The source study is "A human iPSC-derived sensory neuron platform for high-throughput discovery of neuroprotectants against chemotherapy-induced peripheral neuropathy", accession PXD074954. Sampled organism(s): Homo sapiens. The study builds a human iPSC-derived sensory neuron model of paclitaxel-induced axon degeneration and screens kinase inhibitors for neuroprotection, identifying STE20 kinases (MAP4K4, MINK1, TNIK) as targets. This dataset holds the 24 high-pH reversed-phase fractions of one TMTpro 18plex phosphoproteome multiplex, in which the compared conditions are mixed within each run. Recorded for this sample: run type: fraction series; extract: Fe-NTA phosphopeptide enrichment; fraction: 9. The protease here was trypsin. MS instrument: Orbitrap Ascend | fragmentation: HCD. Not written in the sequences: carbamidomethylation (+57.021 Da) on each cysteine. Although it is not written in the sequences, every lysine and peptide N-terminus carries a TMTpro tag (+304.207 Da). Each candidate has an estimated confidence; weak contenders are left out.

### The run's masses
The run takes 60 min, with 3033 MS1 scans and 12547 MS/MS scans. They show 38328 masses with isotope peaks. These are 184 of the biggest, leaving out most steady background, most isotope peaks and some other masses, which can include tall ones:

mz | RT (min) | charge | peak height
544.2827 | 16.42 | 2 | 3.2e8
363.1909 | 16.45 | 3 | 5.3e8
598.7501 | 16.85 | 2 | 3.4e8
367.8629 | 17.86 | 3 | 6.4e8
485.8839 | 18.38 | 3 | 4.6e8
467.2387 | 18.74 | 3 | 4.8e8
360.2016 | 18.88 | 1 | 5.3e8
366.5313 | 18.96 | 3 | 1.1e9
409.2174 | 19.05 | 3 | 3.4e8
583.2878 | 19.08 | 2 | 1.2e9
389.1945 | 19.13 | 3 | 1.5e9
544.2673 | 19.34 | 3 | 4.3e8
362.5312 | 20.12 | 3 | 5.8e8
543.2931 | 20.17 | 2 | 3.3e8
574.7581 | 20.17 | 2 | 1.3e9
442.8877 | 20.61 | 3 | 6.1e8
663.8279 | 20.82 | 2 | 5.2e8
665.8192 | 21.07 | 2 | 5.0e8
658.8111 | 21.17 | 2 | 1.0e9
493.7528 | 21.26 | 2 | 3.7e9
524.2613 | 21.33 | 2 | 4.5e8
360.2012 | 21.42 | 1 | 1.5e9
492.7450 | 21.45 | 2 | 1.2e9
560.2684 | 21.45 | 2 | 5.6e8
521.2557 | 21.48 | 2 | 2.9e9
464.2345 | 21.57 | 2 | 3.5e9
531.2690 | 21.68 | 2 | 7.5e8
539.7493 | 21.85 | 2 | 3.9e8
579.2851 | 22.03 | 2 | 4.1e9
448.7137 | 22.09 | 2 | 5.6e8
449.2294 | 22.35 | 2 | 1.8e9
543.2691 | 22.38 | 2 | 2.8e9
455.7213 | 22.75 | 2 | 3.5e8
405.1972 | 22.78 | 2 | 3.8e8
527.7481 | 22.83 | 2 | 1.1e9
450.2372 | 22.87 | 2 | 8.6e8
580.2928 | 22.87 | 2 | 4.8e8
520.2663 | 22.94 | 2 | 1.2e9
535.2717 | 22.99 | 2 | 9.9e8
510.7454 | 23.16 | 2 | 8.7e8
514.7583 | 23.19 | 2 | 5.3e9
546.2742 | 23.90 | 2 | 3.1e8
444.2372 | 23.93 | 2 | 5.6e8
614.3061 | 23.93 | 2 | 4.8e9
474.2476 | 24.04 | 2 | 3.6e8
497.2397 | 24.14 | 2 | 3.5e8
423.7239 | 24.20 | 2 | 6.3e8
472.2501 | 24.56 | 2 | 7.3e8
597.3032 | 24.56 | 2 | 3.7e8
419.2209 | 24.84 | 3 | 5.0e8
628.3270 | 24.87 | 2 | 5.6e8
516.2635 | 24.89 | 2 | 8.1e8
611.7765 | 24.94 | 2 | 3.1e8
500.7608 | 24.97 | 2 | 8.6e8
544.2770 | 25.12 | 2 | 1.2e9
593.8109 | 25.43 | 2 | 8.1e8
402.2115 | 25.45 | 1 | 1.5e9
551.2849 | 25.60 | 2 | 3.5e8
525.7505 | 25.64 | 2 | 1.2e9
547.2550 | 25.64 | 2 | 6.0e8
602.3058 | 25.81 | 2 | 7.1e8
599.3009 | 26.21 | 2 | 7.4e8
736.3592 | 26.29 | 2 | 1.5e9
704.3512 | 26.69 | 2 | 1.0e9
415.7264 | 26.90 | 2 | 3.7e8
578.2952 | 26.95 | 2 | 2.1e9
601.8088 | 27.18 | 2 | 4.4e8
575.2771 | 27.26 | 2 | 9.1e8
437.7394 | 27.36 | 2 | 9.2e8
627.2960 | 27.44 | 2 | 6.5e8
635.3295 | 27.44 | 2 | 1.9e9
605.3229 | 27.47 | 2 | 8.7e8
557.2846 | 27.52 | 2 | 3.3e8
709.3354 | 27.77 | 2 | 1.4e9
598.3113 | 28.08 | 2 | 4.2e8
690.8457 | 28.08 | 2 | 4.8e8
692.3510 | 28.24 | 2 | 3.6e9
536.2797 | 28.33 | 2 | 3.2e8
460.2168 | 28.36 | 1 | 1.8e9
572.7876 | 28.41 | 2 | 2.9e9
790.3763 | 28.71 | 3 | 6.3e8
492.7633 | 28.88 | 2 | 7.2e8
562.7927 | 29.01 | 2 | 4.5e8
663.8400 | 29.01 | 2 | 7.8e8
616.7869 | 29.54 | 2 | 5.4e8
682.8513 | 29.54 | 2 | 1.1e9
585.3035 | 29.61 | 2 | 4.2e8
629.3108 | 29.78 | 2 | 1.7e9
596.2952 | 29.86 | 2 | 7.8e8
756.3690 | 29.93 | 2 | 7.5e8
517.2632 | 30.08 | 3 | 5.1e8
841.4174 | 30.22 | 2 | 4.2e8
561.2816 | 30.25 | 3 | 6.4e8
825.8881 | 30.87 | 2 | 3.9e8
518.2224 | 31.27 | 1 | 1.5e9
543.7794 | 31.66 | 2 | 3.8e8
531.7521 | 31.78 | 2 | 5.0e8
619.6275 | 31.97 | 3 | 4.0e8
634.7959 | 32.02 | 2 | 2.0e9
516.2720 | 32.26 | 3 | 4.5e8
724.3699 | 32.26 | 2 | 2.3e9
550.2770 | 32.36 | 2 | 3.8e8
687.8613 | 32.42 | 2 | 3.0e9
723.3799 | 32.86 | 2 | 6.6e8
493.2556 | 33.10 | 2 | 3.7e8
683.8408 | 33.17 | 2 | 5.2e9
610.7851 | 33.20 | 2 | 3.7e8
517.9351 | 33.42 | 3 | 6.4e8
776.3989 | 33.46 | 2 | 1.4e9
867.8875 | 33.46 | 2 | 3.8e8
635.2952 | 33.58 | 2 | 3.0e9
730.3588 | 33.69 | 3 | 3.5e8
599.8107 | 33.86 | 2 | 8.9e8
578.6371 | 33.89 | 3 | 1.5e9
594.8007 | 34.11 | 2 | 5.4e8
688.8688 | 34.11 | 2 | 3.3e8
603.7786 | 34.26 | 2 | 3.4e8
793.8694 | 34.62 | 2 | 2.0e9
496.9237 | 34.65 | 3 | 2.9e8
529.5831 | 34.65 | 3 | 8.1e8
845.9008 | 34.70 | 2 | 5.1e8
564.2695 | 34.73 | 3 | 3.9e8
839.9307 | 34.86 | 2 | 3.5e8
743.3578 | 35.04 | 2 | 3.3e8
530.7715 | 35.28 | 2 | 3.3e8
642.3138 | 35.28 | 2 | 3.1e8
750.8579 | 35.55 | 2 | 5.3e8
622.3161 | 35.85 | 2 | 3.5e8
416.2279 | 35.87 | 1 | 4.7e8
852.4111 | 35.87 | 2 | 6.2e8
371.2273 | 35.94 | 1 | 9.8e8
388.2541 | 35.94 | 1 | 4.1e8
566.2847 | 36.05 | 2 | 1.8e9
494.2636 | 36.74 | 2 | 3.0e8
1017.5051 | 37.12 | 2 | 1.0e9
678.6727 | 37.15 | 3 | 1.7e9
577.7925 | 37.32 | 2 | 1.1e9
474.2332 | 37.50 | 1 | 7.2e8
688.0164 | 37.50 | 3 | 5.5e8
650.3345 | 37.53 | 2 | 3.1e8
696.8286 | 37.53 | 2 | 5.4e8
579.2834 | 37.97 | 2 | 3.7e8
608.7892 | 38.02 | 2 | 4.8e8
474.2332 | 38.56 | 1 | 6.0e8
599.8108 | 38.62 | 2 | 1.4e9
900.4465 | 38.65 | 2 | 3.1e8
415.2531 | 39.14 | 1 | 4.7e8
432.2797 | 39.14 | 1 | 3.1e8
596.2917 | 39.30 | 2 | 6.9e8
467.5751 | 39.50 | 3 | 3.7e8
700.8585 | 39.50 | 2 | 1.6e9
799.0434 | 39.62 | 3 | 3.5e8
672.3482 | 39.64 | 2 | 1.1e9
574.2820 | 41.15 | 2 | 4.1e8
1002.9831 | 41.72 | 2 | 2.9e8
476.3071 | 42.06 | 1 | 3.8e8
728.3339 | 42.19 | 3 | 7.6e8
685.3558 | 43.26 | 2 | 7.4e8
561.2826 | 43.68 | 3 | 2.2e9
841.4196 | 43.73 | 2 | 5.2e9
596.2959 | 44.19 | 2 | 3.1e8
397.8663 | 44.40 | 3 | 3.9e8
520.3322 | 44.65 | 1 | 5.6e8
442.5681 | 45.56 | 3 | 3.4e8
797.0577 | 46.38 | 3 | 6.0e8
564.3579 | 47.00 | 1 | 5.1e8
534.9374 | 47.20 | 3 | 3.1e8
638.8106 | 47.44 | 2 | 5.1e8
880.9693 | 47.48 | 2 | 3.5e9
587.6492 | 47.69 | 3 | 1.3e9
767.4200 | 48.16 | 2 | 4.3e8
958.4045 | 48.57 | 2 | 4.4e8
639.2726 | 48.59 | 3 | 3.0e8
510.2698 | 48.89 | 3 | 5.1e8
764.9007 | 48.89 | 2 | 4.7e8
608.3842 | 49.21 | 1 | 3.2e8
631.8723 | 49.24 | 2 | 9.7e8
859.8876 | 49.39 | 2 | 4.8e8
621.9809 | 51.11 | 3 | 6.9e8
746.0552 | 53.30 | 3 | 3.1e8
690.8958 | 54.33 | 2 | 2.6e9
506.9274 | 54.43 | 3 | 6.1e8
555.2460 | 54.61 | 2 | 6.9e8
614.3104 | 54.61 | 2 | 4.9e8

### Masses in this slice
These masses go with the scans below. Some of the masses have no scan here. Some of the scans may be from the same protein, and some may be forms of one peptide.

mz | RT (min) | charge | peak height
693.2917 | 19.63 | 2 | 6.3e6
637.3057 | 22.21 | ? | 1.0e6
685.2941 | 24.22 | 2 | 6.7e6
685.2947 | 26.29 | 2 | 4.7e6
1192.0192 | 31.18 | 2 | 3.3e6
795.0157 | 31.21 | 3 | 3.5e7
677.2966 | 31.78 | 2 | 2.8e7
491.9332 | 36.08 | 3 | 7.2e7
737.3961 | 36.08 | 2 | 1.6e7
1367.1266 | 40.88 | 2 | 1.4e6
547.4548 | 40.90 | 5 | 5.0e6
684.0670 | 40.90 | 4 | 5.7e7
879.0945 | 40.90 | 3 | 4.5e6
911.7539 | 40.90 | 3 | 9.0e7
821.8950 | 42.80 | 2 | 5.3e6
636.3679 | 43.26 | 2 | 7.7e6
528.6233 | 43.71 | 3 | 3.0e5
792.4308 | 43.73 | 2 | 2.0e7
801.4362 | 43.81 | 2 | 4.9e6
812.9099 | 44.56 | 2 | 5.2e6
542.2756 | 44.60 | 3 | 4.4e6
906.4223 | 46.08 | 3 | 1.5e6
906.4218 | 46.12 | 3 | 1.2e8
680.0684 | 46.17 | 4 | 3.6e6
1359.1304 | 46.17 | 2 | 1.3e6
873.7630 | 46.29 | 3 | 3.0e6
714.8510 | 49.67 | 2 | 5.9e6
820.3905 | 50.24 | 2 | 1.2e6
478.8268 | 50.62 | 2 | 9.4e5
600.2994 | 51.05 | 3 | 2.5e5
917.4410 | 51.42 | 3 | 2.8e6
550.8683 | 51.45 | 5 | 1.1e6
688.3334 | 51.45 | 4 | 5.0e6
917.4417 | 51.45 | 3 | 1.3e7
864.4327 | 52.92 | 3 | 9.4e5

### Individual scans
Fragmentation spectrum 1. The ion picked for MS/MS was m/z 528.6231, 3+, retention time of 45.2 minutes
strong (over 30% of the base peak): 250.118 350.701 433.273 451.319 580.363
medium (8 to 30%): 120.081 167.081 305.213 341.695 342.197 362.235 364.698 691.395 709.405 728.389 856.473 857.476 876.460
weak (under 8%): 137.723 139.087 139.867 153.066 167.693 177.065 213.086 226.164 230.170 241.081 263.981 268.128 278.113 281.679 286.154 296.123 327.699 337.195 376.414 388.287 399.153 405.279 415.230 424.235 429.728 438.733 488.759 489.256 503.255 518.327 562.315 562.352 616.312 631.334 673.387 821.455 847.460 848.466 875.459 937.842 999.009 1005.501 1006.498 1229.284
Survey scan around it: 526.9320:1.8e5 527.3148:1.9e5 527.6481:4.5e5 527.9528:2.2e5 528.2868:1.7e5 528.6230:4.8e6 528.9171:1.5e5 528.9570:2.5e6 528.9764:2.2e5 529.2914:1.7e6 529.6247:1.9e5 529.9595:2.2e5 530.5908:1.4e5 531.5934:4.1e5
Best match: GAES[Dehydrated]PFEEK
Probability: 90%
Alternative assignments: none
Protein: Microtubule-associated protein 1B (MAP1B, P46821)
Fragment matches: y1 at 451.319, y1^2+ at 226.164, y2 at 580.363, y3 at 709.405, y4 at 856.473, b1 at 362.235, b2 at 433.273, b3 at 562.315, b4 at 631.334, b5 at 728.389, b6 at 875.459, y2-H2O at 562.352, y2-H2O^2+ at 281.679, y3-H2O at 691.395, a2 at 405.279, a6 at 847.460, internal-ES[Dehydrated]P-H2O at 278.113, internal-ES[Dehydrated]P at 296.123, imm. F at 120.081, whole tag at 305.213

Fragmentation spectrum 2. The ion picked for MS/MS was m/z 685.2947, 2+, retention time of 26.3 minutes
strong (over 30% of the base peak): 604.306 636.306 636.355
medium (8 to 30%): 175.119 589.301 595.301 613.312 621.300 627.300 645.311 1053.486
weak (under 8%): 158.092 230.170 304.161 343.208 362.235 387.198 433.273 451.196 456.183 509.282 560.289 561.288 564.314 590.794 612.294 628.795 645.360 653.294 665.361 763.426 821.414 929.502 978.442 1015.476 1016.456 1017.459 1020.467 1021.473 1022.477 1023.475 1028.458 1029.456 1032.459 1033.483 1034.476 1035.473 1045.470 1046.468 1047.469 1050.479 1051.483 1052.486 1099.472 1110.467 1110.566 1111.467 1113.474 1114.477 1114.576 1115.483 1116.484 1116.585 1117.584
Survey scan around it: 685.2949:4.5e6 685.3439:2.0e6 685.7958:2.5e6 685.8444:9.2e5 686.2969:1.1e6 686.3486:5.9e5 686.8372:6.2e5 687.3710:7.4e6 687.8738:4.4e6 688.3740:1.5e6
Best match: GAMTS[Phospho]SM[Oxidation]ER
Probability: 50%
Alternative assignments: GAMTSS[Phospho]M[Oxidation]ER (confidence 45%)
These differ only in where the modification sits.
Protein: Myelin expression factor 2 (MYEF2, Q9P2K5)
Fragment matches (top candidate): y1 at 175.119, y2 at 304.161, y3 at 451.196, b1 at 362.235, b2 at 433.273, b3 at 564.314, b4 at 665.361, y1-NH3 at 158.092, y3-CH4SO at 387.198, b6-H3PO4 at 821.414, precursor-H3PO4^2+ at 636.306, precursor-CH4SO^2+ at 653.294

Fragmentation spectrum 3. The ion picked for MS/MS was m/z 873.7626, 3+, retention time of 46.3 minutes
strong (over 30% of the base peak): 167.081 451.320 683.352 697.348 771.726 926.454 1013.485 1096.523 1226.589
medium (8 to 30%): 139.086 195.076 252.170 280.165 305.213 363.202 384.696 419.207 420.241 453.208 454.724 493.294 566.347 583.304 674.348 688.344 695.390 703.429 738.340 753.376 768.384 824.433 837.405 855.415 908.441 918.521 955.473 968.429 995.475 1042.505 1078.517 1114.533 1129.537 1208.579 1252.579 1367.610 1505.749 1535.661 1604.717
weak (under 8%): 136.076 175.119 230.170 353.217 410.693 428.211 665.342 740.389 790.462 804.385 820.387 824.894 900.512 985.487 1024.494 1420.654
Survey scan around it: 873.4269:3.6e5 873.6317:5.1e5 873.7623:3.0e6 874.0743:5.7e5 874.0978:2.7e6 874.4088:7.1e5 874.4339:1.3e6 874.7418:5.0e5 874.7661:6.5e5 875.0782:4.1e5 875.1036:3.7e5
Best match: DYNASASTIS[Dehydrated]PPSSMEEDK
Probability: 75%
Alternative assignments: DYNASAST[Dehydrated]ISPPSSMEEDK (confidence 10%)
These differ only in where the modification sits.
Protein: Microtubule-associated protein 1B (MAP1B, P46821)
Fragment matches (top candidate): y1 at 451.320, y2 at 566.347, y3 at 695.390, y4 at 824.433, y5 at 955.473, y6 at 1042.505, y7 at 1129.537, y8 at 1226.589, y11 at 1505.749, y11^2+ at 753.376, b1 at 420.241, b2 at 583.304, b3 at 697.348, b4 at 768.384, b5 at 855.415, b6 at 926.454, b7 at 1013.485, b8 at 1114.533, y6-H2O at 1024.494, y8-H2O at 1208.579, b5-H2O at 837.405, b6-H2O at 908.441, b7-H2O at 995.475, b8-H2O at 1096.523, a4 at 740.389, a7 at 985.487, internal-S[Dehydrated]P-CO at 139.086, internal-S[Dehydrated]P at 167.081, internal-IS[Dehydrated]P at 280.165, imm. Y at 136.076, whole tag at 305.213

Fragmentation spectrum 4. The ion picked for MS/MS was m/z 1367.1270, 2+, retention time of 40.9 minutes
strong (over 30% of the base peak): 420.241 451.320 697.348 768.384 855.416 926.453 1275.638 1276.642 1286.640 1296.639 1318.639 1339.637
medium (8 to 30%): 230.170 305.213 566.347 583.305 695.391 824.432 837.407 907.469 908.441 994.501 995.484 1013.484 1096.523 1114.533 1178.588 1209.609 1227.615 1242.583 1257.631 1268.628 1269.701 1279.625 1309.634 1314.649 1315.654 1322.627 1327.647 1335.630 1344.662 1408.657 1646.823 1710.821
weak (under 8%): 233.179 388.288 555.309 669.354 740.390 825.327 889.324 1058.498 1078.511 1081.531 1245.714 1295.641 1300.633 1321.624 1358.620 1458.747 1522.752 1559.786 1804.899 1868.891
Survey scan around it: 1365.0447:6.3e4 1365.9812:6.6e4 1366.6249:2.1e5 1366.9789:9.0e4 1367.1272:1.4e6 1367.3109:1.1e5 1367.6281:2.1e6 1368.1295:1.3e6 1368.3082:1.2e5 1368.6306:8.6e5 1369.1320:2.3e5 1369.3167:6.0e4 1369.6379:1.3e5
Best match: DYNASASTIS[Phospho]PPSSM[Oxidation]EEDK
Probability: 99%
Alternative assignments: none
Protein: Microtubule-associated protein 1B (MAP1B, P46821)
Fragment matches: y1 at 451.320, y2 at 566.347, y3 at 695.391, y4 at 824.432, y6 at 1058.498, y8 at 1242.583, y9 at 1339.637, b1 at 420.241, b2 at 583.305, b3 at 697.348, b4 at 768.384, b5 at 855.416, b6 at 926.453, b7 at 1013.484, b8 at 1114.533, b9 at 1227.615, y5-CH4SO at 907.469, y6-CH4SO at 994.501, y7-CH4SO at 1081.531, y8-CH4SO at 1178.588, y9-CH4SO at 1275.638, y9-H2O at 1321.624, y10-H3PO4 at 1408.657, b5-H2O at 837.407, b6-H2O at 908.441, b7-H2O at 995.484, b8-H2O at 1096.523, b9-H2O at 1209.609, b10-H3PO4 at 1296.639, a2 at 555.309, a3 at 669.354, a4 at 740.390, precursor-NH3^2+ at 1358.620, whole tag at 305.213, y9-CH4SO isotope at 1276.642, y9-H2O isotope at 1322.627

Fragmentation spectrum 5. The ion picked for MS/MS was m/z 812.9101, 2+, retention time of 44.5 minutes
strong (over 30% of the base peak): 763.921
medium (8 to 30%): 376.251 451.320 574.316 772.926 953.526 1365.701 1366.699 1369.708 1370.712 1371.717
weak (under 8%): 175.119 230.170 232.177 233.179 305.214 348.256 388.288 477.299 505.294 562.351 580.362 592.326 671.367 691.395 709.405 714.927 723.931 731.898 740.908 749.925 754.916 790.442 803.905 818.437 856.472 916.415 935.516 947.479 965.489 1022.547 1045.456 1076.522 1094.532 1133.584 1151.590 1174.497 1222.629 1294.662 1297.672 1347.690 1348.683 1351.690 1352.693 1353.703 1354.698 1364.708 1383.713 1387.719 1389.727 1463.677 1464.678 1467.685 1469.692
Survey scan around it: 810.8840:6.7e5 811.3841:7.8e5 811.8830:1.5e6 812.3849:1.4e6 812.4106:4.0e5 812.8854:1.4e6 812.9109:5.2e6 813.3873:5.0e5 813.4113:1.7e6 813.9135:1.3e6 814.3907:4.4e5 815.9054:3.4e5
Against scan 1, this peptide measures about 40.96 Da heavier. Recurring here: that scan's y1, y2, y3 and y4. Shifted by that mass: scan 1's b6 to 916.415 (b5 here).
Best match: AES[Phospho]PFEEK
Probability: 99%
Alternative assignments: none
Protein: Microtubule-associated protein 1B (MAP1B, P46821)
Fragment matches: y1 at 451.320, y2 at 580.362, y3 at 709.405, y4 at 856.472, y5 at 953.526, b1 at 376.251, b2 at 505.294, b5 at 916.415, b6 at 1045.456, b7 at 1174.497, y2-H2O at 562.351, y3-H2O at 691.395, y5-H2O at 935.516, y6-H3PO4 at 1022.547, y7-H3PO4 at 1151.590, b3-H3PO4 at 574.316, b4-H3PO4 at 671.367, b5-H3PO4 at 818.437, b6-H3PO4 at 947.479, b7-H3PO4 at 1076.522, a1 at 348.256, a2 at 477.299, precursor-H3PO4^2+ at 763.921, precursor-H2O^2+ at 803.905, whole tag at 305.214

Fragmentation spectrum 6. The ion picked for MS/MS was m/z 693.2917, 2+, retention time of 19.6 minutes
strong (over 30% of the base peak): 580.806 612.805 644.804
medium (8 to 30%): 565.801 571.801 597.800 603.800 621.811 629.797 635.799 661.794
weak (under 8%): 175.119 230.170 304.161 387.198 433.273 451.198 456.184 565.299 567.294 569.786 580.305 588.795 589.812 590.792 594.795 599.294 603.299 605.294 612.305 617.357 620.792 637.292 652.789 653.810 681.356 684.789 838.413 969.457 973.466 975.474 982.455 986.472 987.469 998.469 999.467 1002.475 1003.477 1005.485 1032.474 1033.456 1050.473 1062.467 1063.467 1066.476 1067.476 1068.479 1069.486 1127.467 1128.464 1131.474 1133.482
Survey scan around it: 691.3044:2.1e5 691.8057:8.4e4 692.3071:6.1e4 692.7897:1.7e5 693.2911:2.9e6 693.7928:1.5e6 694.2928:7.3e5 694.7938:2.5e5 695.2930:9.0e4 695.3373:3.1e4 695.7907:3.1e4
Best match: GAM[Oxidation]TS[Phospho]SM[Oxidation]ER
Probability: 50%
Alternative assignments: GAM[Oxidation]TSS[Phospho]M[Oxidation]ER (confidence 40%)
These differ only in where the modification sits.
Protein: Myelin expression factor 2 (MYEF2, Q9P2K5)
Fragment matches (top candidate): y1 at 175.119, y2 at 304.161, y3 at 451.198, b2 at 433.273, b3 at 580.305, b4 at 681.356, y3-CH4SO at 387.198, b4-CH4SO at 617.357

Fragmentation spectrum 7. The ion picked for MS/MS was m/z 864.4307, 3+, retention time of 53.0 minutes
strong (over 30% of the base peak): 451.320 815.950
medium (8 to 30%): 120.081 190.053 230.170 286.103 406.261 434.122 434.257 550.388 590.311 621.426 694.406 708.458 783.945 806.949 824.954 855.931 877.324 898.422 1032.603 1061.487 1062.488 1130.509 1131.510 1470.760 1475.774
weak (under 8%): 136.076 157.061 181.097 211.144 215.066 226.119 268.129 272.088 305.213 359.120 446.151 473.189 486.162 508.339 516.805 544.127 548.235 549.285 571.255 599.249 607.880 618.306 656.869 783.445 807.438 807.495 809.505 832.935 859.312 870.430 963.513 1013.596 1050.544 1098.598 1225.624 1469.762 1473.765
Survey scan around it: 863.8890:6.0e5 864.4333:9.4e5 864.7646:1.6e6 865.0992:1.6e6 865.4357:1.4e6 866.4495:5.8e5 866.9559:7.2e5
Best match: ESS[Phospho]PLYSPTFSDSTSAVK
Probability: 85%
Alternative assignments: ES[Phospho]SPLYSPTFSDSTSAVK (confidence 15%)
These differ only in where the modification sits.
Protein: Microtubule-associated protein 1B (MAP1B, P46821)
Fragment matches (top candidate): y1 at 451.320, y2 at 550.388, y3 at 621.426, y4 at 708.458, y5 at 809.505, y8 at 1098.598, b1 at 434.257, b5 at 898.422, b6 at 1061.487, b3-H3PO4 at 590.311, b6-H3PO4 at 963.513, b7-H3PO4 at 1050.544, b7-H2O at 1130.509, a1 at 406.261, a5 at 870.430, internal-PTFSD at 548.235, imm. F at 120.081, imm. Y at 136.076, whole tag at 305.213, b6 isotope at 1062.488, b7-H2O isotope at 1131.510

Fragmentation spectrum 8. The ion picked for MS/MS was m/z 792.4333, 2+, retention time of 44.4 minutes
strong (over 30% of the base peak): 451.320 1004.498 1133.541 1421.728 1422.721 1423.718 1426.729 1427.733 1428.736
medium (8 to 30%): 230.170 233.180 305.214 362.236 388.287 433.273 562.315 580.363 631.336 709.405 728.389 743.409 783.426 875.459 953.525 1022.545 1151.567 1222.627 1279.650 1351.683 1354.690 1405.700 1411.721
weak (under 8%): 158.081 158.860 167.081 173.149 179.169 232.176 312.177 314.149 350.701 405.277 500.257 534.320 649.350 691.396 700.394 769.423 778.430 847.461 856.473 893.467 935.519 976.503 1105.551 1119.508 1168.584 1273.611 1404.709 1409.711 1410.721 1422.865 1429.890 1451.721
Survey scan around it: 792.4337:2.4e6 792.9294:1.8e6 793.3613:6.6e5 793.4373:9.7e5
Same neutral mass as scan 1, at another charge. Recurring here: scan 1's b3, b4, b5, b6, y1, y2, y3 and y4.
Best match: GAES[Dehydrated]PFEEK
Probability: 90%
Alternative assignments: none
Protein: Microtubule-associated protein 1B (MAP1B, P46821)
Fragment matches: y1 at 451.320, y2 at 580.363, y3 at 709.405, y4 at 856.473, y5 at 953.525, y6 at 1022.545, y8 at 1222.627, b1 at 362.236, b2 at 433.273, b3 at 562.315, b4 at 631.336, b5 at 728.389, b6 at 875.459, b7 at 1004.498, b8 at 1133.541, y3-H2O at 691.396, y5-H2O at 935.519, a2 at 405.277, a3 at 534.320, a5 at 700.394, a6 at 847.461, a7 at 976.503, a8 at 1105.551, precursor-H2O^2+ at 783.426, internal-S[Dehydrated]PF at 314.149, whole tag at 305.214

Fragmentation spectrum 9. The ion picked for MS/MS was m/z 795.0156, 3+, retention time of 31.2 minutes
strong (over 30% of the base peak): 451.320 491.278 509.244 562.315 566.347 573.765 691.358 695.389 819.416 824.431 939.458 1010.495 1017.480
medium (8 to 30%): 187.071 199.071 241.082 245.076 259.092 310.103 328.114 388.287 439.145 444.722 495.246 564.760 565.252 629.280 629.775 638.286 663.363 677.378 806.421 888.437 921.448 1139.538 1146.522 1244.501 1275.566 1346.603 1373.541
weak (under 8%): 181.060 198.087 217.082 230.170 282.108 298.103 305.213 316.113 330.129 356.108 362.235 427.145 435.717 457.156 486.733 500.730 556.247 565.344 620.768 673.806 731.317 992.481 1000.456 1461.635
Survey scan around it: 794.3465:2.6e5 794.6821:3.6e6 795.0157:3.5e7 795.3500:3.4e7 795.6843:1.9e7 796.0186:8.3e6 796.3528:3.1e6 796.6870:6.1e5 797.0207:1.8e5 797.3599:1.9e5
Best match: GEAEQS[Phospho]EEEADEEDK
Probability: 99%
Alternative assignments: none
Protein: Microtubule-associated protein 1B (MAP1B, P46821)
Fragment matches: y1 at 451.320, y2 at 566.347, y3 at 695.389, y4 at 824.431, y5 at 939.458, y6 at 1010.495, y7 at 1139.538, b1 at 362.235, b2 at 491.278, b3 at 562.315, b4 at 691.358, b5 at 819.416, b8 at 1244.501, b9 at 1373.541, y3-H2O at 677.378, y4-H2O at 806.421, y5-H2O at 921.448, y6-H2O at 992.481, b6-H3PO4 at 888.437, b7-H3PO4 at 1017.480, b8-H3PO4 at 1146.522, b9-H3PO4 at 1275.566, b10-H3PO4 at 1346.603, b11-H3PO4 at 1461.635, a4 at 663.363, internal-AD at 187.071, internal-DE-CO at 217.082, internal-EE-H2O at 241.082, internal-DE at 245.076, internal-EE at 259.092, internal-EAD-H2O at 298.103, internal-EAD at 316.113, internal-EAE at 330.129, whole tag at 305.213

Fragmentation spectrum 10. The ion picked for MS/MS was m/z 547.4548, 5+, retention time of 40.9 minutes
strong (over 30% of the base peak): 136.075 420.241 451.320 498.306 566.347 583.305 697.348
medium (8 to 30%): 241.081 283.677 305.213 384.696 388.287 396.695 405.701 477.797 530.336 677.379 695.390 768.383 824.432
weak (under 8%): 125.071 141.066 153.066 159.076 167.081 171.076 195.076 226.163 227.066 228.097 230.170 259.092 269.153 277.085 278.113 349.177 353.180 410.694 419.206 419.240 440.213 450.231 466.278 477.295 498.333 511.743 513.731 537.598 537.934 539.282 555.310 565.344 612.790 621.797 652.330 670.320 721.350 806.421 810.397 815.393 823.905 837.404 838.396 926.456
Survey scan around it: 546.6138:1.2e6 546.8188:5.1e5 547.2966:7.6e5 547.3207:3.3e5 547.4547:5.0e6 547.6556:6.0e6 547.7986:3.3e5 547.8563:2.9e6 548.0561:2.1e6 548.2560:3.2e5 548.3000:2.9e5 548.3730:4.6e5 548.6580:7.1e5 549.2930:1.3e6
Best match: DYNASAS[Phospho]TISPPSSM[Oxidation]EEDK
Probability: 40%
Alternative assignments: DYNASASTIS[Phospho]PPSSM[Oxidation]EEDK (confidence 25%); DYNAS[Phospho]ASTISPPSSM[Oxidation]EEDK (confidence 20%); DYNASAST[Phospho]ISPPSSM[Oxidation]EEDK (confidence 10%)
These differ only in where the modification sits.
Protein: Microtubule-associated protein 1B (MAP1B, P46821)
Fragment matches (top candidate): y1 at 451.320, y1^2+ at 226.163, y2 at 566.347, y2^2+ at 283.677, y3 at 695.390, y4 at 824.432, y8^2+ at 621.797, y9^2+ at 670.320, b1 at 420.241, b2 at 583.305, b3 at 697.348, b4 at 768.383, b6 at 926.456, y3-H2O at 677.379, y4-H2O at 806.421, y8-H2O^2+ at 612.790, b5-H2O at 837.404, b5-NH3 at 838.396, a2 at 555.310, internal-AS-H2O at 141.066, internal-AS at 159.076, internal-EE-H2O at 241.081, internal-EE at 259.092, internal-M[Oxidation]E at 277.085, internal-YN at 278.113, imm. Y at 136.075, whole tag at 305.213

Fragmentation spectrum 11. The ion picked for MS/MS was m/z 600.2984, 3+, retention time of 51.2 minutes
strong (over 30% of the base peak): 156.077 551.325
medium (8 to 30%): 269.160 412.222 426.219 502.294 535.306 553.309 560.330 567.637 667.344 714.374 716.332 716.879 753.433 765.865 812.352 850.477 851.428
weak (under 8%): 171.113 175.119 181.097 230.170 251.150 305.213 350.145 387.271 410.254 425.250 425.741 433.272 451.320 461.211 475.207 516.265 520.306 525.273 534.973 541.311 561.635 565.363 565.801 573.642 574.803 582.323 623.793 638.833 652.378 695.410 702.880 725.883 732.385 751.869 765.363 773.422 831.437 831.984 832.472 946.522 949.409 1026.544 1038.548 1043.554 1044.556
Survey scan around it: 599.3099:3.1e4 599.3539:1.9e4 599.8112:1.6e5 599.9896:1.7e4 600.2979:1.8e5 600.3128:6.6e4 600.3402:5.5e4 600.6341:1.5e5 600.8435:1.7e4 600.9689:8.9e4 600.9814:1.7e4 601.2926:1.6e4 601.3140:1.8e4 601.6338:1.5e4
Best match: QS[Phospho]PDHPTVGAGVLH
Probability: 99%
Alternative assignments: none
Protein: Microtubule-associated protein 1B (MAP1B, P46821)
Fragment matches: y1 at 156.077, y2 at 269.160, y4 at 425.250, y6 at 553.309, y7 at 652.378, y9 at 850.477, y9^2+ at 425.741, b1 at 433.272, b4 at 812.352, b5 at 949.409, b5^2+ at 475.207, b8^2+ at 623.793, b11^2+ at 716.332, b12^2+ at 765.865, y2-H2O at 251.150, y9-H2O at 832.472, b2-H3PO4 at 502.294, b4-H3PO4 at 714.374, b5-H3PO4 at 851.428, b5-H3PO4^2+ at 426.219, b7-H3PO4^2+ at 525.273, b8-H3PO4^2+ at 574.803, b10-H3PO4^2+ at 638.833, b11-H3PO4^2+ at 667.344, b12-H3PO4^2+ at 716.879, b13-H3PO4^2+ at 773.422, precursor-H3PO4^3+ at 567.637, internal-PDH at 350.145, whole tag at 305.213

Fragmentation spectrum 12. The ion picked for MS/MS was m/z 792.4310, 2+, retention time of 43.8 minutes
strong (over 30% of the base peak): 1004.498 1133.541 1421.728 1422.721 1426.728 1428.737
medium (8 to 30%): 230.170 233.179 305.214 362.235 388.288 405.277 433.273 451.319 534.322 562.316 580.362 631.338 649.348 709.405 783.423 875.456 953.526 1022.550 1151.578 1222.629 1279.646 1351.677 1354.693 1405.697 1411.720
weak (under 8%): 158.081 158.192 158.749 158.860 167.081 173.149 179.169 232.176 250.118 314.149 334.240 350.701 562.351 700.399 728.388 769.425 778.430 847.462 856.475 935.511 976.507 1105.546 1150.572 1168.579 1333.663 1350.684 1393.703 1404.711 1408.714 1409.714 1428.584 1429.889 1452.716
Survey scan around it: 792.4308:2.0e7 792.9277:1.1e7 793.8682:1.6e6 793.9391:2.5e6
The same neutral mass as scan 1, in a different charge state. Recurring here: that scan's b3, b4, b5, b6, y1, y2, y3 and y4.
Best match: GAES[Dehydrated]PFEEK
Probability: 90%
Alternative assignments: none
Protein: Microtubule-associated protein 1B (MAP1B, P46821)
Fragment matches: y1 at 451.319, y2 at 580.362, y3 at 709.405, y4 at 856.475, y5 at 953.526, y6 at 1022.550, y7 at 1151.578, y8 at 1222.629, b1 at 362.235, b2 at 433.273, b3 at 562.316, b4 at 631.338, b5 at 728.388, b6 at 875.456, b7 at 1004.498, b8 at 1133.541, y2-H2O at 562.351, y5-H2O at 935.511, a1 at 334.240, a2 at 405.277, a3 at 534.322, a5 at 700.399, a6 at 847.462, a7 at 976.507, a8 at 1105.546, precursor-H2O^2+ at 783.423, internal-S[Dehydrated]PF at 314.149, whole tag at 305.214

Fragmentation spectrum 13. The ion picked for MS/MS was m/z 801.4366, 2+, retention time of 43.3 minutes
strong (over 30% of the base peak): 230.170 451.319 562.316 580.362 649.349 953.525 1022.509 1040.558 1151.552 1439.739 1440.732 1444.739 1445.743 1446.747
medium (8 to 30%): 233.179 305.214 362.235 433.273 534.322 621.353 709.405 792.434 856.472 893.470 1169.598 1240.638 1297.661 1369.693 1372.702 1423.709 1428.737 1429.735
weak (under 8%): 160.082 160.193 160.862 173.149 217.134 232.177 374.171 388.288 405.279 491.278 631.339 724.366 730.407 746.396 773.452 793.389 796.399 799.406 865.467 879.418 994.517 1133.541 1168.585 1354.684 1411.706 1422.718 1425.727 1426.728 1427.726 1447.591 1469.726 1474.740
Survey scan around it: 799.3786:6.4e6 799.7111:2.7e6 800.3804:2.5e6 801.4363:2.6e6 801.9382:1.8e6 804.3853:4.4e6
Against scan 8, this peptide measures about 18.01 Da heavier. The peaks in common include that scan's b1, b2, b3, y1, y2, y3, y4 and y5. Moved by the same mass: that scan's b4 to 649.349, b5 to 746.396, b6 to 893.470, b7 to 1022.509, b8 to 1151.552.
Best match: GAESPFEEK
Probability: 99%
Alternative assignments: none
Protein: Microtubule-associated protein 1B (MAP1B, P46821)
Fragment matches: y1 at 451.319, y2 at 580.362, y3 at 709.405, y4 at 856.472, y5 at 953.525, y6 at 1040.558, y7 at 1169.598, y8 at 1240.638, b1 at 362.235, b2 at 433.273, b3 at 562.316, b4 at 649.349, b5 at 746.396, b6 at 893.470, b7 at 1022.509, b8 at 1151.552, b4-H2O at 631.339, b8-H2O at 1133.541, a2 at 405.279, a3 at 534.322, a4 at 621.353, a6 at 865.467, a7 at 994.517, precursor-H2O^2+ at 792.434, internal-PFE at 374.171, whole tag at 305.214

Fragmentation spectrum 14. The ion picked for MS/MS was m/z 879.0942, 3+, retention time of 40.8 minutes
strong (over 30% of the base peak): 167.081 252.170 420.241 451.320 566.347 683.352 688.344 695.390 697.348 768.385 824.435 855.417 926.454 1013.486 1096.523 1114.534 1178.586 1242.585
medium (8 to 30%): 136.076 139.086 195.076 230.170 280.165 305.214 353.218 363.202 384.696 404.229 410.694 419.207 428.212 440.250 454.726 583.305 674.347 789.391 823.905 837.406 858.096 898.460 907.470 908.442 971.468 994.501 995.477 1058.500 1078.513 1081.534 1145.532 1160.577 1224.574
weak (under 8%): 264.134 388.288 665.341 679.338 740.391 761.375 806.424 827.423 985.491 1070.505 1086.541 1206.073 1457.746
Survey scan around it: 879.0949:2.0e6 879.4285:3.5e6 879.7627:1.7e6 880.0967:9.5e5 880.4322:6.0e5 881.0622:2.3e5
Against scan 4, this peptide measures about 97.98 Da lighter. Shared peaks include scan 4's b7, b8, y1, y2, y3, y4, y6 and y8.
Best match: DYNASASTIS[Dehydrated]PPSSM[Oxidation]EEDK
Probability: 70%
Alternative assignments: DYNASAST[Dehydrated]ISPPSSM[Oxidation]EEDK (confidence 15%)
These differ only in where the modification sits.
Protein: Microtubule-associated protein 1B (MAP1B, P46821)
Fragment matches (top candidate): y1 at 451.320, y2 at 566.347, y3 at 695.390, y4 at 824.435, y5 at 971.468, y6 at 1058.500, y7 at 1145.532, y8 at 1242.585, y11^2+ at 761.375, b1 at 420.241, b2 at 583.305, b3 at 697.348, b4 at 768.385, b5 at 855.417, b6 at 926.454, b7 at 1013.486, b8 at 1114.534, y4-H2O at 806.424, y5-CH4SO at 907.470, y6-CH4SO at 994.501, y7-CH4SO at 1081.534, y8-CH4SO at 1178.586, y8-H2O at 1224.574, y11-CH4SO at 1457.746, b3-H2O at 679.338, b5-H2O at 837.406, b6-H2O at 908.442, b7-H2O at 995.477, b8-H2O at 1096.523, a4 at 740.391, a5 at 827.423, a6 at 898.460, a7 at 985.491, a8 at 1086.541, internal-S[Dehydrated]P-CO at 139.086, internal-S[Dehydrated]P at 167.081, internal-S[Dehydrated]PP at 264.134, internal-IS[Dehydrated]P at 280.165, imm. Y at 136.076, whole tag at 305.214

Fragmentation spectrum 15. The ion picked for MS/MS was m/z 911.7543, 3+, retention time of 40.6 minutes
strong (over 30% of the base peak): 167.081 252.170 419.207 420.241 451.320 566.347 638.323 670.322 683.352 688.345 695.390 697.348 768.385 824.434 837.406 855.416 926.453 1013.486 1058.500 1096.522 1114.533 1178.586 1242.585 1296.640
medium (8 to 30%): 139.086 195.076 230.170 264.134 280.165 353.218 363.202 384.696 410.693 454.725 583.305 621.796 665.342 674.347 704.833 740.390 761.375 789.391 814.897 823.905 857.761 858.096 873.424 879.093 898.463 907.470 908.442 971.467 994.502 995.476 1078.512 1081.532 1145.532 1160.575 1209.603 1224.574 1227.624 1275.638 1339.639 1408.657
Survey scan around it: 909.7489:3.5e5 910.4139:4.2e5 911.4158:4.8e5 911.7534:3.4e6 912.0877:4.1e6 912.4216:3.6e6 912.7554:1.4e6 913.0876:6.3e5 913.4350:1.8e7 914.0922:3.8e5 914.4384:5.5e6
Same neutral mass as scan 4, at another charge and at about the same time. Shared peaks include scan 4's b9, y1, y2, y3, y4, y6, y8 and y9.
Best match: DYNASASTIS[Phospho]PPSSM[Oxidation]EEDK
Probability: 99%
Alternative assignments: none
Protein: Microtubule-associated protein 1B (MAP1B, P46821)
Fragment matches: y1 at 451.320, y2 at 566.347, y3 at 695.390, y4 at 824.434, y5 at 971.467, y6 at 1058.500, y7 at 1145.532, y8 at 1242.585, y8^2+ at 621.796, y9 at 1339.639, y9^2+ at 670.322, b1 at 420.241, b2 at 583.305, b3 at 697.348, b4 at 768.385, b5 at 855.416, b6 at 926.453, b7 at 1013.486, b8 at 1114.533, b9 at 1227.624, y5-CH4SO at 907.470, y6-CH4SO at 994.502, y7-CH4SO at 1081.532, y8-CH4SO at 1178.586, y8-H2O at 1224.574, y9-CH4SO at 1275.638, y9-CH4SO^2+ at 638.323, y10-H3PO4 at 1408.657, y10-H3PO4^2+ at 704.833, y11-H3PO4^2+ at 761.375, b5-H2O at 837.406, b6-H2O at 908.442, b7-H2O at 995.476, b8-H2O at 1096.522, b9-H2O at 1209.603, b10-H3PO4 at 1296.640, a4 at 740.390, a6 at 898.463, precursor-H3PO4^3+ at 879.093

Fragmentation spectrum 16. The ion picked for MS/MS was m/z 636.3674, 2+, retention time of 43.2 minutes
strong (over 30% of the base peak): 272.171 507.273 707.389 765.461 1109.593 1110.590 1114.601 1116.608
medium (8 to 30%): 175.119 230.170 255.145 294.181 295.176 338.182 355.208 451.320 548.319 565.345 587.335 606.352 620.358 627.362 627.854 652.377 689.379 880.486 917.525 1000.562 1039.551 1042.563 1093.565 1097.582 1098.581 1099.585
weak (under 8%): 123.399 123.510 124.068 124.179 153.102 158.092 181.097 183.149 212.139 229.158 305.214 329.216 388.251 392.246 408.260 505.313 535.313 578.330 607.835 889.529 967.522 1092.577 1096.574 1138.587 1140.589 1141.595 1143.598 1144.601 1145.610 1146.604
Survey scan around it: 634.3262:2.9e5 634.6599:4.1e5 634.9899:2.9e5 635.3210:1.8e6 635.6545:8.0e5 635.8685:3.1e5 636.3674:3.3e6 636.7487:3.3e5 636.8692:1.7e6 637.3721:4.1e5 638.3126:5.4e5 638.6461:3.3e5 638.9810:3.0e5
Best match: SDISPLT[Dehydrated]PR
Probability: 90%
Alternative assignments: none
Protein: Microtubule-associated protein 1B (MAP1B, P46821)
Fragment matches: y1 at 175.119, y2 at 272.171, y3 at 355.208, y5 at 565.345, y6 at 652.377, y7 at 765.461, y8 at 880.486, b1 at 392.246, b2 at 507.273, b3 at 620.358, b4 at 707.389, b6 at 917.525, b7 at 1000.562, y1-NH3 at 158.092, y2-NH3 at 255.145, y3-NH3 at 338.182, y5-NH3 at 548.319, b4-H2O at 689.379, a6 at 889.529, precursor-H2O^2+ at 627.362, precursor-NH3^2+ at 627.854, internal-T[Dehydrated]P-CO at 153.102, internal-T[Dehydrated]P at 181.097, internal-PLT[Dehydrated] at 294.181, whole tag at 305.214

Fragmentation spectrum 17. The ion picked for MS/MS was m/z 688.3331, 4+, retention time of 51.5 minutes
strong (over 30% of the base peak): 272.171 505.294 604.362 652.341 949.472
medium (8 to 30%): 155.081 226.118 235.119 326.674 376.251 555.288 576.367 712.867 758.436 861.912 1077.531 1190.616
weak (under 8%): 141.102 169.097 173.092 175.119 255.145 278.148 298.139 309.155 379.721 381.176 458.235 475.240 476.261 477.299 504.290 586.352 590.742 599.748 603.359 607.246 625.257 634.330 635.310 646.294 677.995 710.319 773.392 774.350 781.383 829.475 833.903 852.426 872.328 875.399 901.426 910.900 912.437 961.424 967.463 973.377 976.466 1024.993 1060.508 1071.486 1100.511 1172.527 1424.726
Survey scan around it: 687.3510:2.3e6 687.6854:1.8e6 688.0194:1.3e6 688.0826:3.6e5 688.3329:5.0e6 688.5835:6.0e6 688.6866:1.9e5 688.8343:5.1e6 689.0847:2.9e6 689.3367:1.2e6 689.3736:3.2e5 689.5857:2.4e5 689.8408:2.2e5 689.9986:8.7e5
Best match: AEVPGATGGDS[Phospho]PHLQPAEPPGEPR
Probability: 99%
Alternative assignments: none
Protein: Myelin expression factor 2 (MYEF2, Q9P2K5)
Fragment matches: y1 at 175.119, y2 at 272.171, y4 at 458.235, y5 at 555.288, y5^2+ at 278.148, y6 at 652.341, y6^2+ at 326.674, y7 at 781.383, y8 at 852.426, y9 at 949.472, y9^2+ at 475.240, y10 at 1077.531, y11 at 1190.616, y13 at 1424.726, y13^2+ at 712.867, y17^2+ at 910.900, y18^2+ at 961.424, b1 at 376.251, b2 at 505.294, b3 at 604.362, b5 at 758.436, b6 at 829.475, b15^2+ at 901.426, y2-NH3 at 255.145, y6-H2O at 634.330, y6-NH3 at 635.310, y10-NH3 at 1060.508, y17-H3PO4^2+ at 861.912, y18-H3PO4^2+ at 912.437, y21-H3PO4^2+ at 1024.993, b3-H2O at 586.352, b17-H2O^2+ at 976.466, a2 at 477.299, a3 at 576.367, internal-PA-CO at 141.102, internal-PG at 155.081, internal-PA at 169.097, internal-AT at 173.092, internal-QP at 226.118, internal-PH at 235.119, internal-PAE at 298.139, internal-EPPG at 381.176, internal-PHLQ at 476.261

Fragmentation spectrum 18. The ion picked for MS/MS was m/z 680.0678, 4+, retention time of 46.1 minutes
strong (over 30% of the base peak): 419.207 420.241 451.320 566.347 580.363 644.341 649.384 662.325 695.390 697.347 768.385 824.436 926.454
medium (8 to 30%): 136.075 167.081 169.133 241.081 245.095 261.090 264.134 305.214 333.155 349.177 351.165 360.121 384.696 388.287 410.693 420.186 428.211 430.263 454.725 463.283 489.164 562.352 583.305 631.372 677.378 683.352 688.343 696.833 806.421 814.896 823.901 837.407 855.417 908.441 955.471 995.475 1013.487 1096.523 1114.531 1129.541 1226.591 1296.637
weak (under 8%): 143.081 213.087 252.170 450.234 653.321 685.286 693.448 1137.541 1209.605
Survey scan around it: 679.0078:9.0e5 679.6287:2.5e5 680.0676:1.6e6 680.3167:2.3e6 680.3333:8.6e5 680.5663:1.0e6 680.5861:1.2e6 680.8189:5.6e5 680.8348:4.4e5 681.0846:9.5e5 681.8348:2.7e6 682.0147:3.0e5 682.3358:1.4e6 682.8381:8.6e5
Against scan 4, the neutral mass is about 16.00 Da lighter. Recurring here: scan 4's b5, b6, b7, b8, y1, y2, y3 and y4. Shifted by that mass: that scan's y8 to 1226.591.
Best match: DYNASASTIS[Phospho]PPSSMEEDK
Probability: 98%
Alternative assignments: none
Protein: Microtubule-associated protein 1B (MAP1B, P46821)
Fragment matches: y1 at 451.320, y2 at 566.347, y3 at 695.390, y4 at 824.436, y5 at 955.471, y7 at 1129.541, y8 at 1226.591, y9^2+ at 662.325, b1 at 420.241, b2 at 583.305, b3 at 697.347, b4 at 768.385, b5 at 855.417, b6 at 926.454, b7 at 1013.487, b8 at 1114.531, y3-H2O at 677.378, y4-H2O at 806.421, y9-H2O^2+ at 653.321, y10-H3PO4^2+ at 696.833, b5-H2O at 837.407, b6-H2O at 908.441, b7-H2O at 995.475, b8-H2O at 1096.523, b9-H2O at 1209.605, b10-H3PO4 at 1296.637, internal-ME at 261.090, imm. Y at 136.075, whole tag at 305.214

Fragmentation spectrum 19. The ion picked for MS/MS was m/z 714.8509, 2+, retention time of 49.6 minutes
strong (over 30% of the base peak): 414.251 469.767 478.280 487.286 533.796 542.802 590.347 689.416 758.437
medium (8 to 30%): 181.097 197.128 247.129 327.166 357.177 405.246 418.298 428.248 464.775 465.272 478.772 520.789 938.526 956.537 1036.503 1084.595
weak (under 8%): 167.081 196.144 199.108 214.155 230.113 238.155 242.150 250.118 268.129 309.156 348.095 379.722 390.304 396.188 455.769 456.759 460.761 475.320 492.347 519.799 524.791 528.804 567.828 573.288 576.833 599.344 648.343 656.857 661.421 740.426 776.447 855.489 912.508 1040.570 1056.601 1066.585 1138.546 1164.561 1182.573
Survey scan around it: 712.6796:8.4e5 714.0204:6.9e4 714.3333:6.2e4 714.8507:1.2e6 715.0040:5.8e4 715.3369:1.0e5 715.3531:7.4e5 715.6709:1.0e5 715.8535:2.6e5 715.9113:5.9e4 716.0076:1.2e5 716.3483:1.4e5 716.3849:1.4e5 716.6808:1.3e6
Best match: LGDVS[Phospho]PTQID
Probability: 99%
Alternative assignments: none
Protein: Microtubule-associated protein 1B (MAP1B, P46821)
Fragment matches: y2 at 247.129, y5 at 573.288, b1 at 418.298, b2 at 475.320, b3 at 590.347, b4 at 689.416, b8 at 1182.573, y3-H2O at 357.177, b5-H3PO4 at 758.437, b6-H3PO4 at 855.489, b7-H3PO4 at 956.537, b7-H2O at 1036.503, b8-H3PO4 at 1084.595, b8-H2O at 1164.561, a1 at 390.304, a4 at 661.421, internal-PTQ-H2O at 309.156, internal-PTQ at 327.166

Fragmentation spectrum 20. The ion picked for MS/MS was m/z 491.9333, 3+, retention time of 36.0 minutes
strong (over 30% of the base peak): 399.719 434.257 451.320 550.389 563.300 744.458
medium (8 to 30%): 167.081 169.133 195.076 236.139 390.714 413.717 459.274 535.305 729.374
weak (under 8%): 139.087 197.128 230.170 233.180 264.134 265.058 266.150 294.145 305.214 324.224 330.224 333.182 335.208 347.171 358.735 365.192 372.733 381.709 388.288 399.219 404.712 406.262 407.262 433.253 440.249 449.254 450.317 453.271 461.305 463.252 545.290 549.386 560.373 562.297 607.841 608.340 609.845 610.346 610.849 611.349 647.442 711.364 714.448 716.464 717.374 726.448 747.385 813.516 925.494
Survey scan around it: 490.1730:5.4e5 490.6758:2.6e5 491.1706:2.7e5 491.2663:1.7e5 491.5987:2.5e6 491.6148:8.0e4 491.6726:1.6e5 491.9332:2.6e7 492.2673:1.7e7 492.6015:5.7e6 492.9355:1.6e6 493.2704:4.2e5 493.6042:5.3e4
Best match: EEPS[Phospho]PVK
Probability: 99%
Alternative assignments: none
Protein: Microtubule-associated protein 1B (MAP1B, P46821)
Fragment matches: y1 at 451.320, y2 at 550.389, y3 at 647.442, y3^2+ at 324.224, b1 at 434.257, b2 at 563.300, y4-H3PO4 at 716.464, y4-H3PO4^2+ at 358.735, y5-H3PO4 at 813.516, y5-H3PO4^2+ at 407.262, b2-H2O at 545.290, b4-H3PO4 at 729.374, b6-H3PO4 at 925.494, a1 at 406.262, a2 at 535.305, precursor-H3PO4^3+ at 459.274, internal-PV-CO at 169.133, internal-PV at 197.128, internal-PS[Phospho] at 265.058, whole tag at 305.214

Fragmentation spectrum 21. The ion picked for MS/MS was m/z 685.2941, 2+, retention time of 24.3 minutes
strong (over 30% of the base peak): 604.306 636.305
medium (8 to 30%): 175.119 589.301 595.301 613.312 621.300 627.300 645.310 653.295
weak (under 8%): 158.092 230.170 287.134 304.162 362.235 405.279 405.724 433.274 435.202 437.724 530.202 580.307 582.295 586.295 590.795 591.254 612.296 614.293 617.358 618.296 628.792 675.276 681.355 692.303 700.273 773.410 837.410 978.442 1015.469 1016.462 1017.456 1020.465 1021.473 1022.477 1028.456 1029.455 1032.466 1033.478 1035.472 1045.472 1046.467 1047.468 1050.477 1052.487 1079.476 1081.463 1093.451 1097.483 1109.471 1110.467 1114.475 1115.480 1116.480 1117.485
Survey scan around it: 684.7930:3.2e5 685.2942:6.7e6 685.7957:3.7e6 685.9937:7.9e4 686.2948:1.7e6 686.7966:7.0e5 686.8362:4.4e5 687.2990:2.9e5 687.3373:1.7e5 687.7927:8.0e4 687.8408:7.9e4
Best match: GAM[Oxidation]TSS[Phospho]MER
Probability: 50%
Alternative assignments: GAM[Oxidation]TS[Phospho]SMER (confidence 50%)
These differ only in where the modification sits.
Protein: Myelin expression factor 2 (MYEF2, Q9P2K5)
Fragment matches (top candidate): y1 at 175.119, y2 at 304.162, y3 at 435.202, b1 at 362.235, b2 at 433.274, b3 at 580.307, b4 at 681.355, y1-NH3 at 158.092, y2-NH3 at 287.134, y5-H3PO4 at 591.254, y6-H3PO4 at 692.303, b4-CH4SO at 617.358, b6-H3PO4 at 837.410, b8-H3PO4 at 1097.483, a2 at 405.279, precursor-H3PO4^2+ at 636.305, precursor-CH4SO^2+ at 653.295

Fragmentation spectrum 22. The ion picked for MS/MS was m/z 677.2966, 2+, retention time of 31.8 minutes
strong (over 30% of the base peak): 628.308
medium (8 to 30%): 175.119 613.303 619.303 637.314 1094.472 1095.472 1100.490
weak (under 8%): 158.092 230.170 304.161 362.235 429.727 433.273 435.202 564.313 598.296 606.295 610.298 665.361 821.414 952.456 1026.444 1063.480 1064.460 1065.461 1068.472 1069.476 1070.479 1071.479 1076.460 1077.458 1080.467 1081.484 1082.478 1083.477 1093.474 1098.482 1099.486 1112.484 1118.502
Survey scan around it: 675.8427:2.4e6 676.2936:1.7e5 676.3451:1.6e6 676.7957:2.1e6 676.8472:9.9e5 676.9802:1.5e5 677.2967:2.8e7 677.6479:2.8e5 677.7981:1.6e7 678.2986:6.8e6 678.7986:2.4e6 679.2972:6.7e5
Best match: GAMTSS[Phospho]MER
Probability: 55%
Alternative assignments: GAMTS[Phospho]SMER (confidence 45%)
These differ only in where the modification sits.
Protein: Myelin expression factor 2 (MYEF2, Q9P2K5)
Fragment matches (top candidate): y1 at 175.119, y2 at 304.161, y3 at 435.202, b1 at 362.235, b2 at 433.273, b3 at 564.313, b4 at 665.361, y1-NH3 at 158.092, b6-H3PO4 at 821.414, b7-H3PO4 at 952.456, precursor-H3PO4^2+ at 628.308

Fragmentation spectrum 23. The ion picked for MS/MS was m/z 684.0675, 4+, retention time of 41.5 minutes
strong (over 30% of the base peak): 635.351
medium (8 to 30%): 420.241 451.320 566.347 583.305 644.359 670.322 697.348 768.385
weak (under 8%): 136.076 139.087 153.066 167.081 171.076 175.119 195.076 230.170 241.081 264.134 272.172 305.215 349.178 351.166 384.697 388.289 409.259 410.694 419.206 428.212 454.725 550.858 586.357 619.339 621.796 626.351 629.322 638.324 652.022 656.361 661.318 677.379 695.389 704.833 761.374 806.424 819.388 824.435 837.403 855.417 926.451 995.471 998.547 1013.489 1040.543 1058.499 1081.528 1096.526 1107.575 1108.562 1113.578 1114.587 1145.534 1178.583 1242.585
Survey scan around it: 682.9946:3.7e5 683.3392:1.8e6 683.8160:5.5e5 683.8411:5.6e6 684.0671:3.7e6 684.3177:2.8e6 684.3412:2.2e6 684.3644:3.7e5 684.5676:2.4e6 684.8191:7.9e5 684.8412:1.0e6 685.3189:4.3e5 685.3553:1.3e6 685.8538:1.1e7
The same neutral mass as scan 15, at another charge. Recurring here: scan 15's y2, y3, y4, y6, y7, y8, y8^2+ and y9^2+.
Best match: DYNASASTIS[Phospho]PPSSM[Oxidation]EEDK
Probability: 98%
Alternative assignments: none
Protein: Microtubule-associated protein 1B (MAP1B, P46821)
Fragment matches: y1 at 451.320, y2 at 566.347, y3 at 695.389, y4 at 824.435, y6 at 1058.499, y7 at 1145.534, y8 at 1242.585, y8^2+ at 621.796, y9^2+ at 670.322, b1 at 420.241, b2 at 583.305, b3 at 697.348, b4 at 768.385, b5 at 855.417, b6 at 926.451, b7 at 1013.489, y3-H2O at 677.379, y4-H2O at 806.424, y7-CH4SO at 1081.528, y8-CH4SO at 1178.583, y9-CH4SO^2+ at 638.324, y9-H2O^2+ at 661.318, y10-H3PO4^2+ at 704.833, y11-H3PO4^2+ at 761.374, b5-H2O at 837.403, b7-H2O at 995.471, b8-H2O at 1096.526, imm. Y at 136.076, whole tag at 305.215

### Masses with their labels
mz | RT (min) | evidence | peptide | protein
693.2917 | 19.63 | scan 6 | GAM[Oxidation]TS[Phospho]SM[Oxidation]ER (site uncertain) | MYEF2
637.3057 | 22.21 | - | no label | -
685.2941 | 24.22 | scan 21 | GAM[Oxidation]TSS[Phospho]MER (site uncertain) | MYEF2
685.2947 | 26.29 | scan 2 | GAMTS[Phospho]SM[Oxidation]ER (site uncertain) | MYEF2
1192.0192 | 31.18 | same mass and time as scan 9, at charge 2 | GEAEQS[Phospho]EEEADEEDK | MAP1B
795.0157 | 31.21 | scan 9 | GEAEQS[Phospho]EEEADEEDK | MAP1B
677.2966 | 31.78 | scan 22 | GAMTSS[Phospho]MER (site uncertain) | MYEF2
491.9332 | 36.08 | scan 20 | EEPS[Phospho]PVK | MAP1B
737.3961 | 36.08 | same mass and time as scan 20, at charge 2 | EEPS[Phospho]PVK | MAP1B
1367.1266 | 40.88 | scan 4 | DYNASASTIS[Phospho]PPSSM[Oxidation]EEDK | MAP1B
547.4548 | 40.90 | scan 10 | DYNASAS[Phospho]TISPPSSM[Oxidation]EEDK (site uncertain) | MAP1B
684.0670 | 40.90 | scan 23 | DYNASASTIS[Phospho]PPSSM[Oxidation]EEDK | MAP1B
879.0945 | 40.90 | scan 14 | DYNASASTIS[Dehydrated]PPSSM[Oxidation]EEDK (site uncertain) | MAP1B
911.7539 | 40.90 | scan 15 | DYNASASTIS[Phospho]PPSSM[Oxidation]EEDK | MAP1B
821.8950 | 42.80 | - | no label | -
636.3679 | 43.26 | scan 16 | SDISPLT[Dehydrated]PR | MAP1B
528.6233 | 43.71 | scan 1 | GAES[Dehydrated]PFEEK | MAP1B
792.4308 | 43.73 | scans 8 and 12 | GAES[Dehydrated]PFEEK | MAP1B
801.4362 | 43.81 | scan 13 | GAESPFEEK | MAP1B
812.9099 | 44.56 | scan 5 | AES[Phospho]PFEEK | MAP1B
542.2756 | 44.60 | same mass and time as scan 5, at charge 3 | AES[Phospho]PFEEK | MAP1B
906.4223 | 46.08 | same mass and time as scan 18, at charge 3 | DYNASASTIS[Phospho]PPSSMEEDK | MAP1B
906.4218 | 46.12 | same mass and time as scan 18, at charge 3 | DYNASASTIS[Phospho]PPSSMEEDK | MAP1B
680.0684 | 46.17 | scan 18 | DYNASASTIS[Phospho]PPSSMEEDK | MAP1B
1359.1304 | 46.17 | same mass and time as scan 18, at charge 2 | DYNASASTIS[Phospho]PPSSMEEDK | MAP1B
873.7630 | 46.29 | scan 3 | DYNASASTIS[Dehydrated]PPSSMEEDK (site uncertain) | MAP1B
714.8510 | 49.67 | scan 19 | LGDVS[Phospho]PTQID | MAP1B
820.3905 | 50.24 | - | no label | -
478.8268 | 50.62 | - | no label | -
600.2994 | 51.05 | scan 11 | QS[Phospho]PDHPTVGAGVLH | MAP1B
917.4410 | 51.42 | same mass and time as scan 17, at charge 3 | AEVPGATGGDS[Phospho]PHLQPAEPPGEPR | MYEF2
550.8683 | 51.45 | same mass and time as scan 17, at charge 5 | AEVPGATGGDS[Phospho]PHLQPAEPPGEPR | MYEF2
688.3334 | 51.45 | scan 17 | AEVPGATGGDS[Phospho]PHLQPAEPPGEPR | MYEF2
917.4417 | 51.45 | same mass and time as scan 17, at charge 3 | AEVPGATGGDS[Phospho]PHLQPAEPPGEPR | MYEF2
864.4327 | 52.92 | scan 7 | ESS[Phospho]PLYSPTFSDSTSAVK (site uncertain) | MAP1B

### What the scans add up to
- Scans 1, 3, 4, 5, 7, 8, 9, 10, 11, 12, 13, 14, 15, 16, 18, 19, 20 and 23: 9 peptides of Microtubule-associated protein 1B (MAP1B, P46821). These scans cover residues 611-617, 1011-1025, 1199-1217, 1424-1432, 1497-1506, 1665-1678 and 1782-1808 of its 2468 residues.
- Scans 2, 6, 17, 21 and 22: 2 peptides of Myelin expression factor 2 (MYEF2, Q9P2K5). These scans cover residues 7-30 and 407-415 of its 600 residues.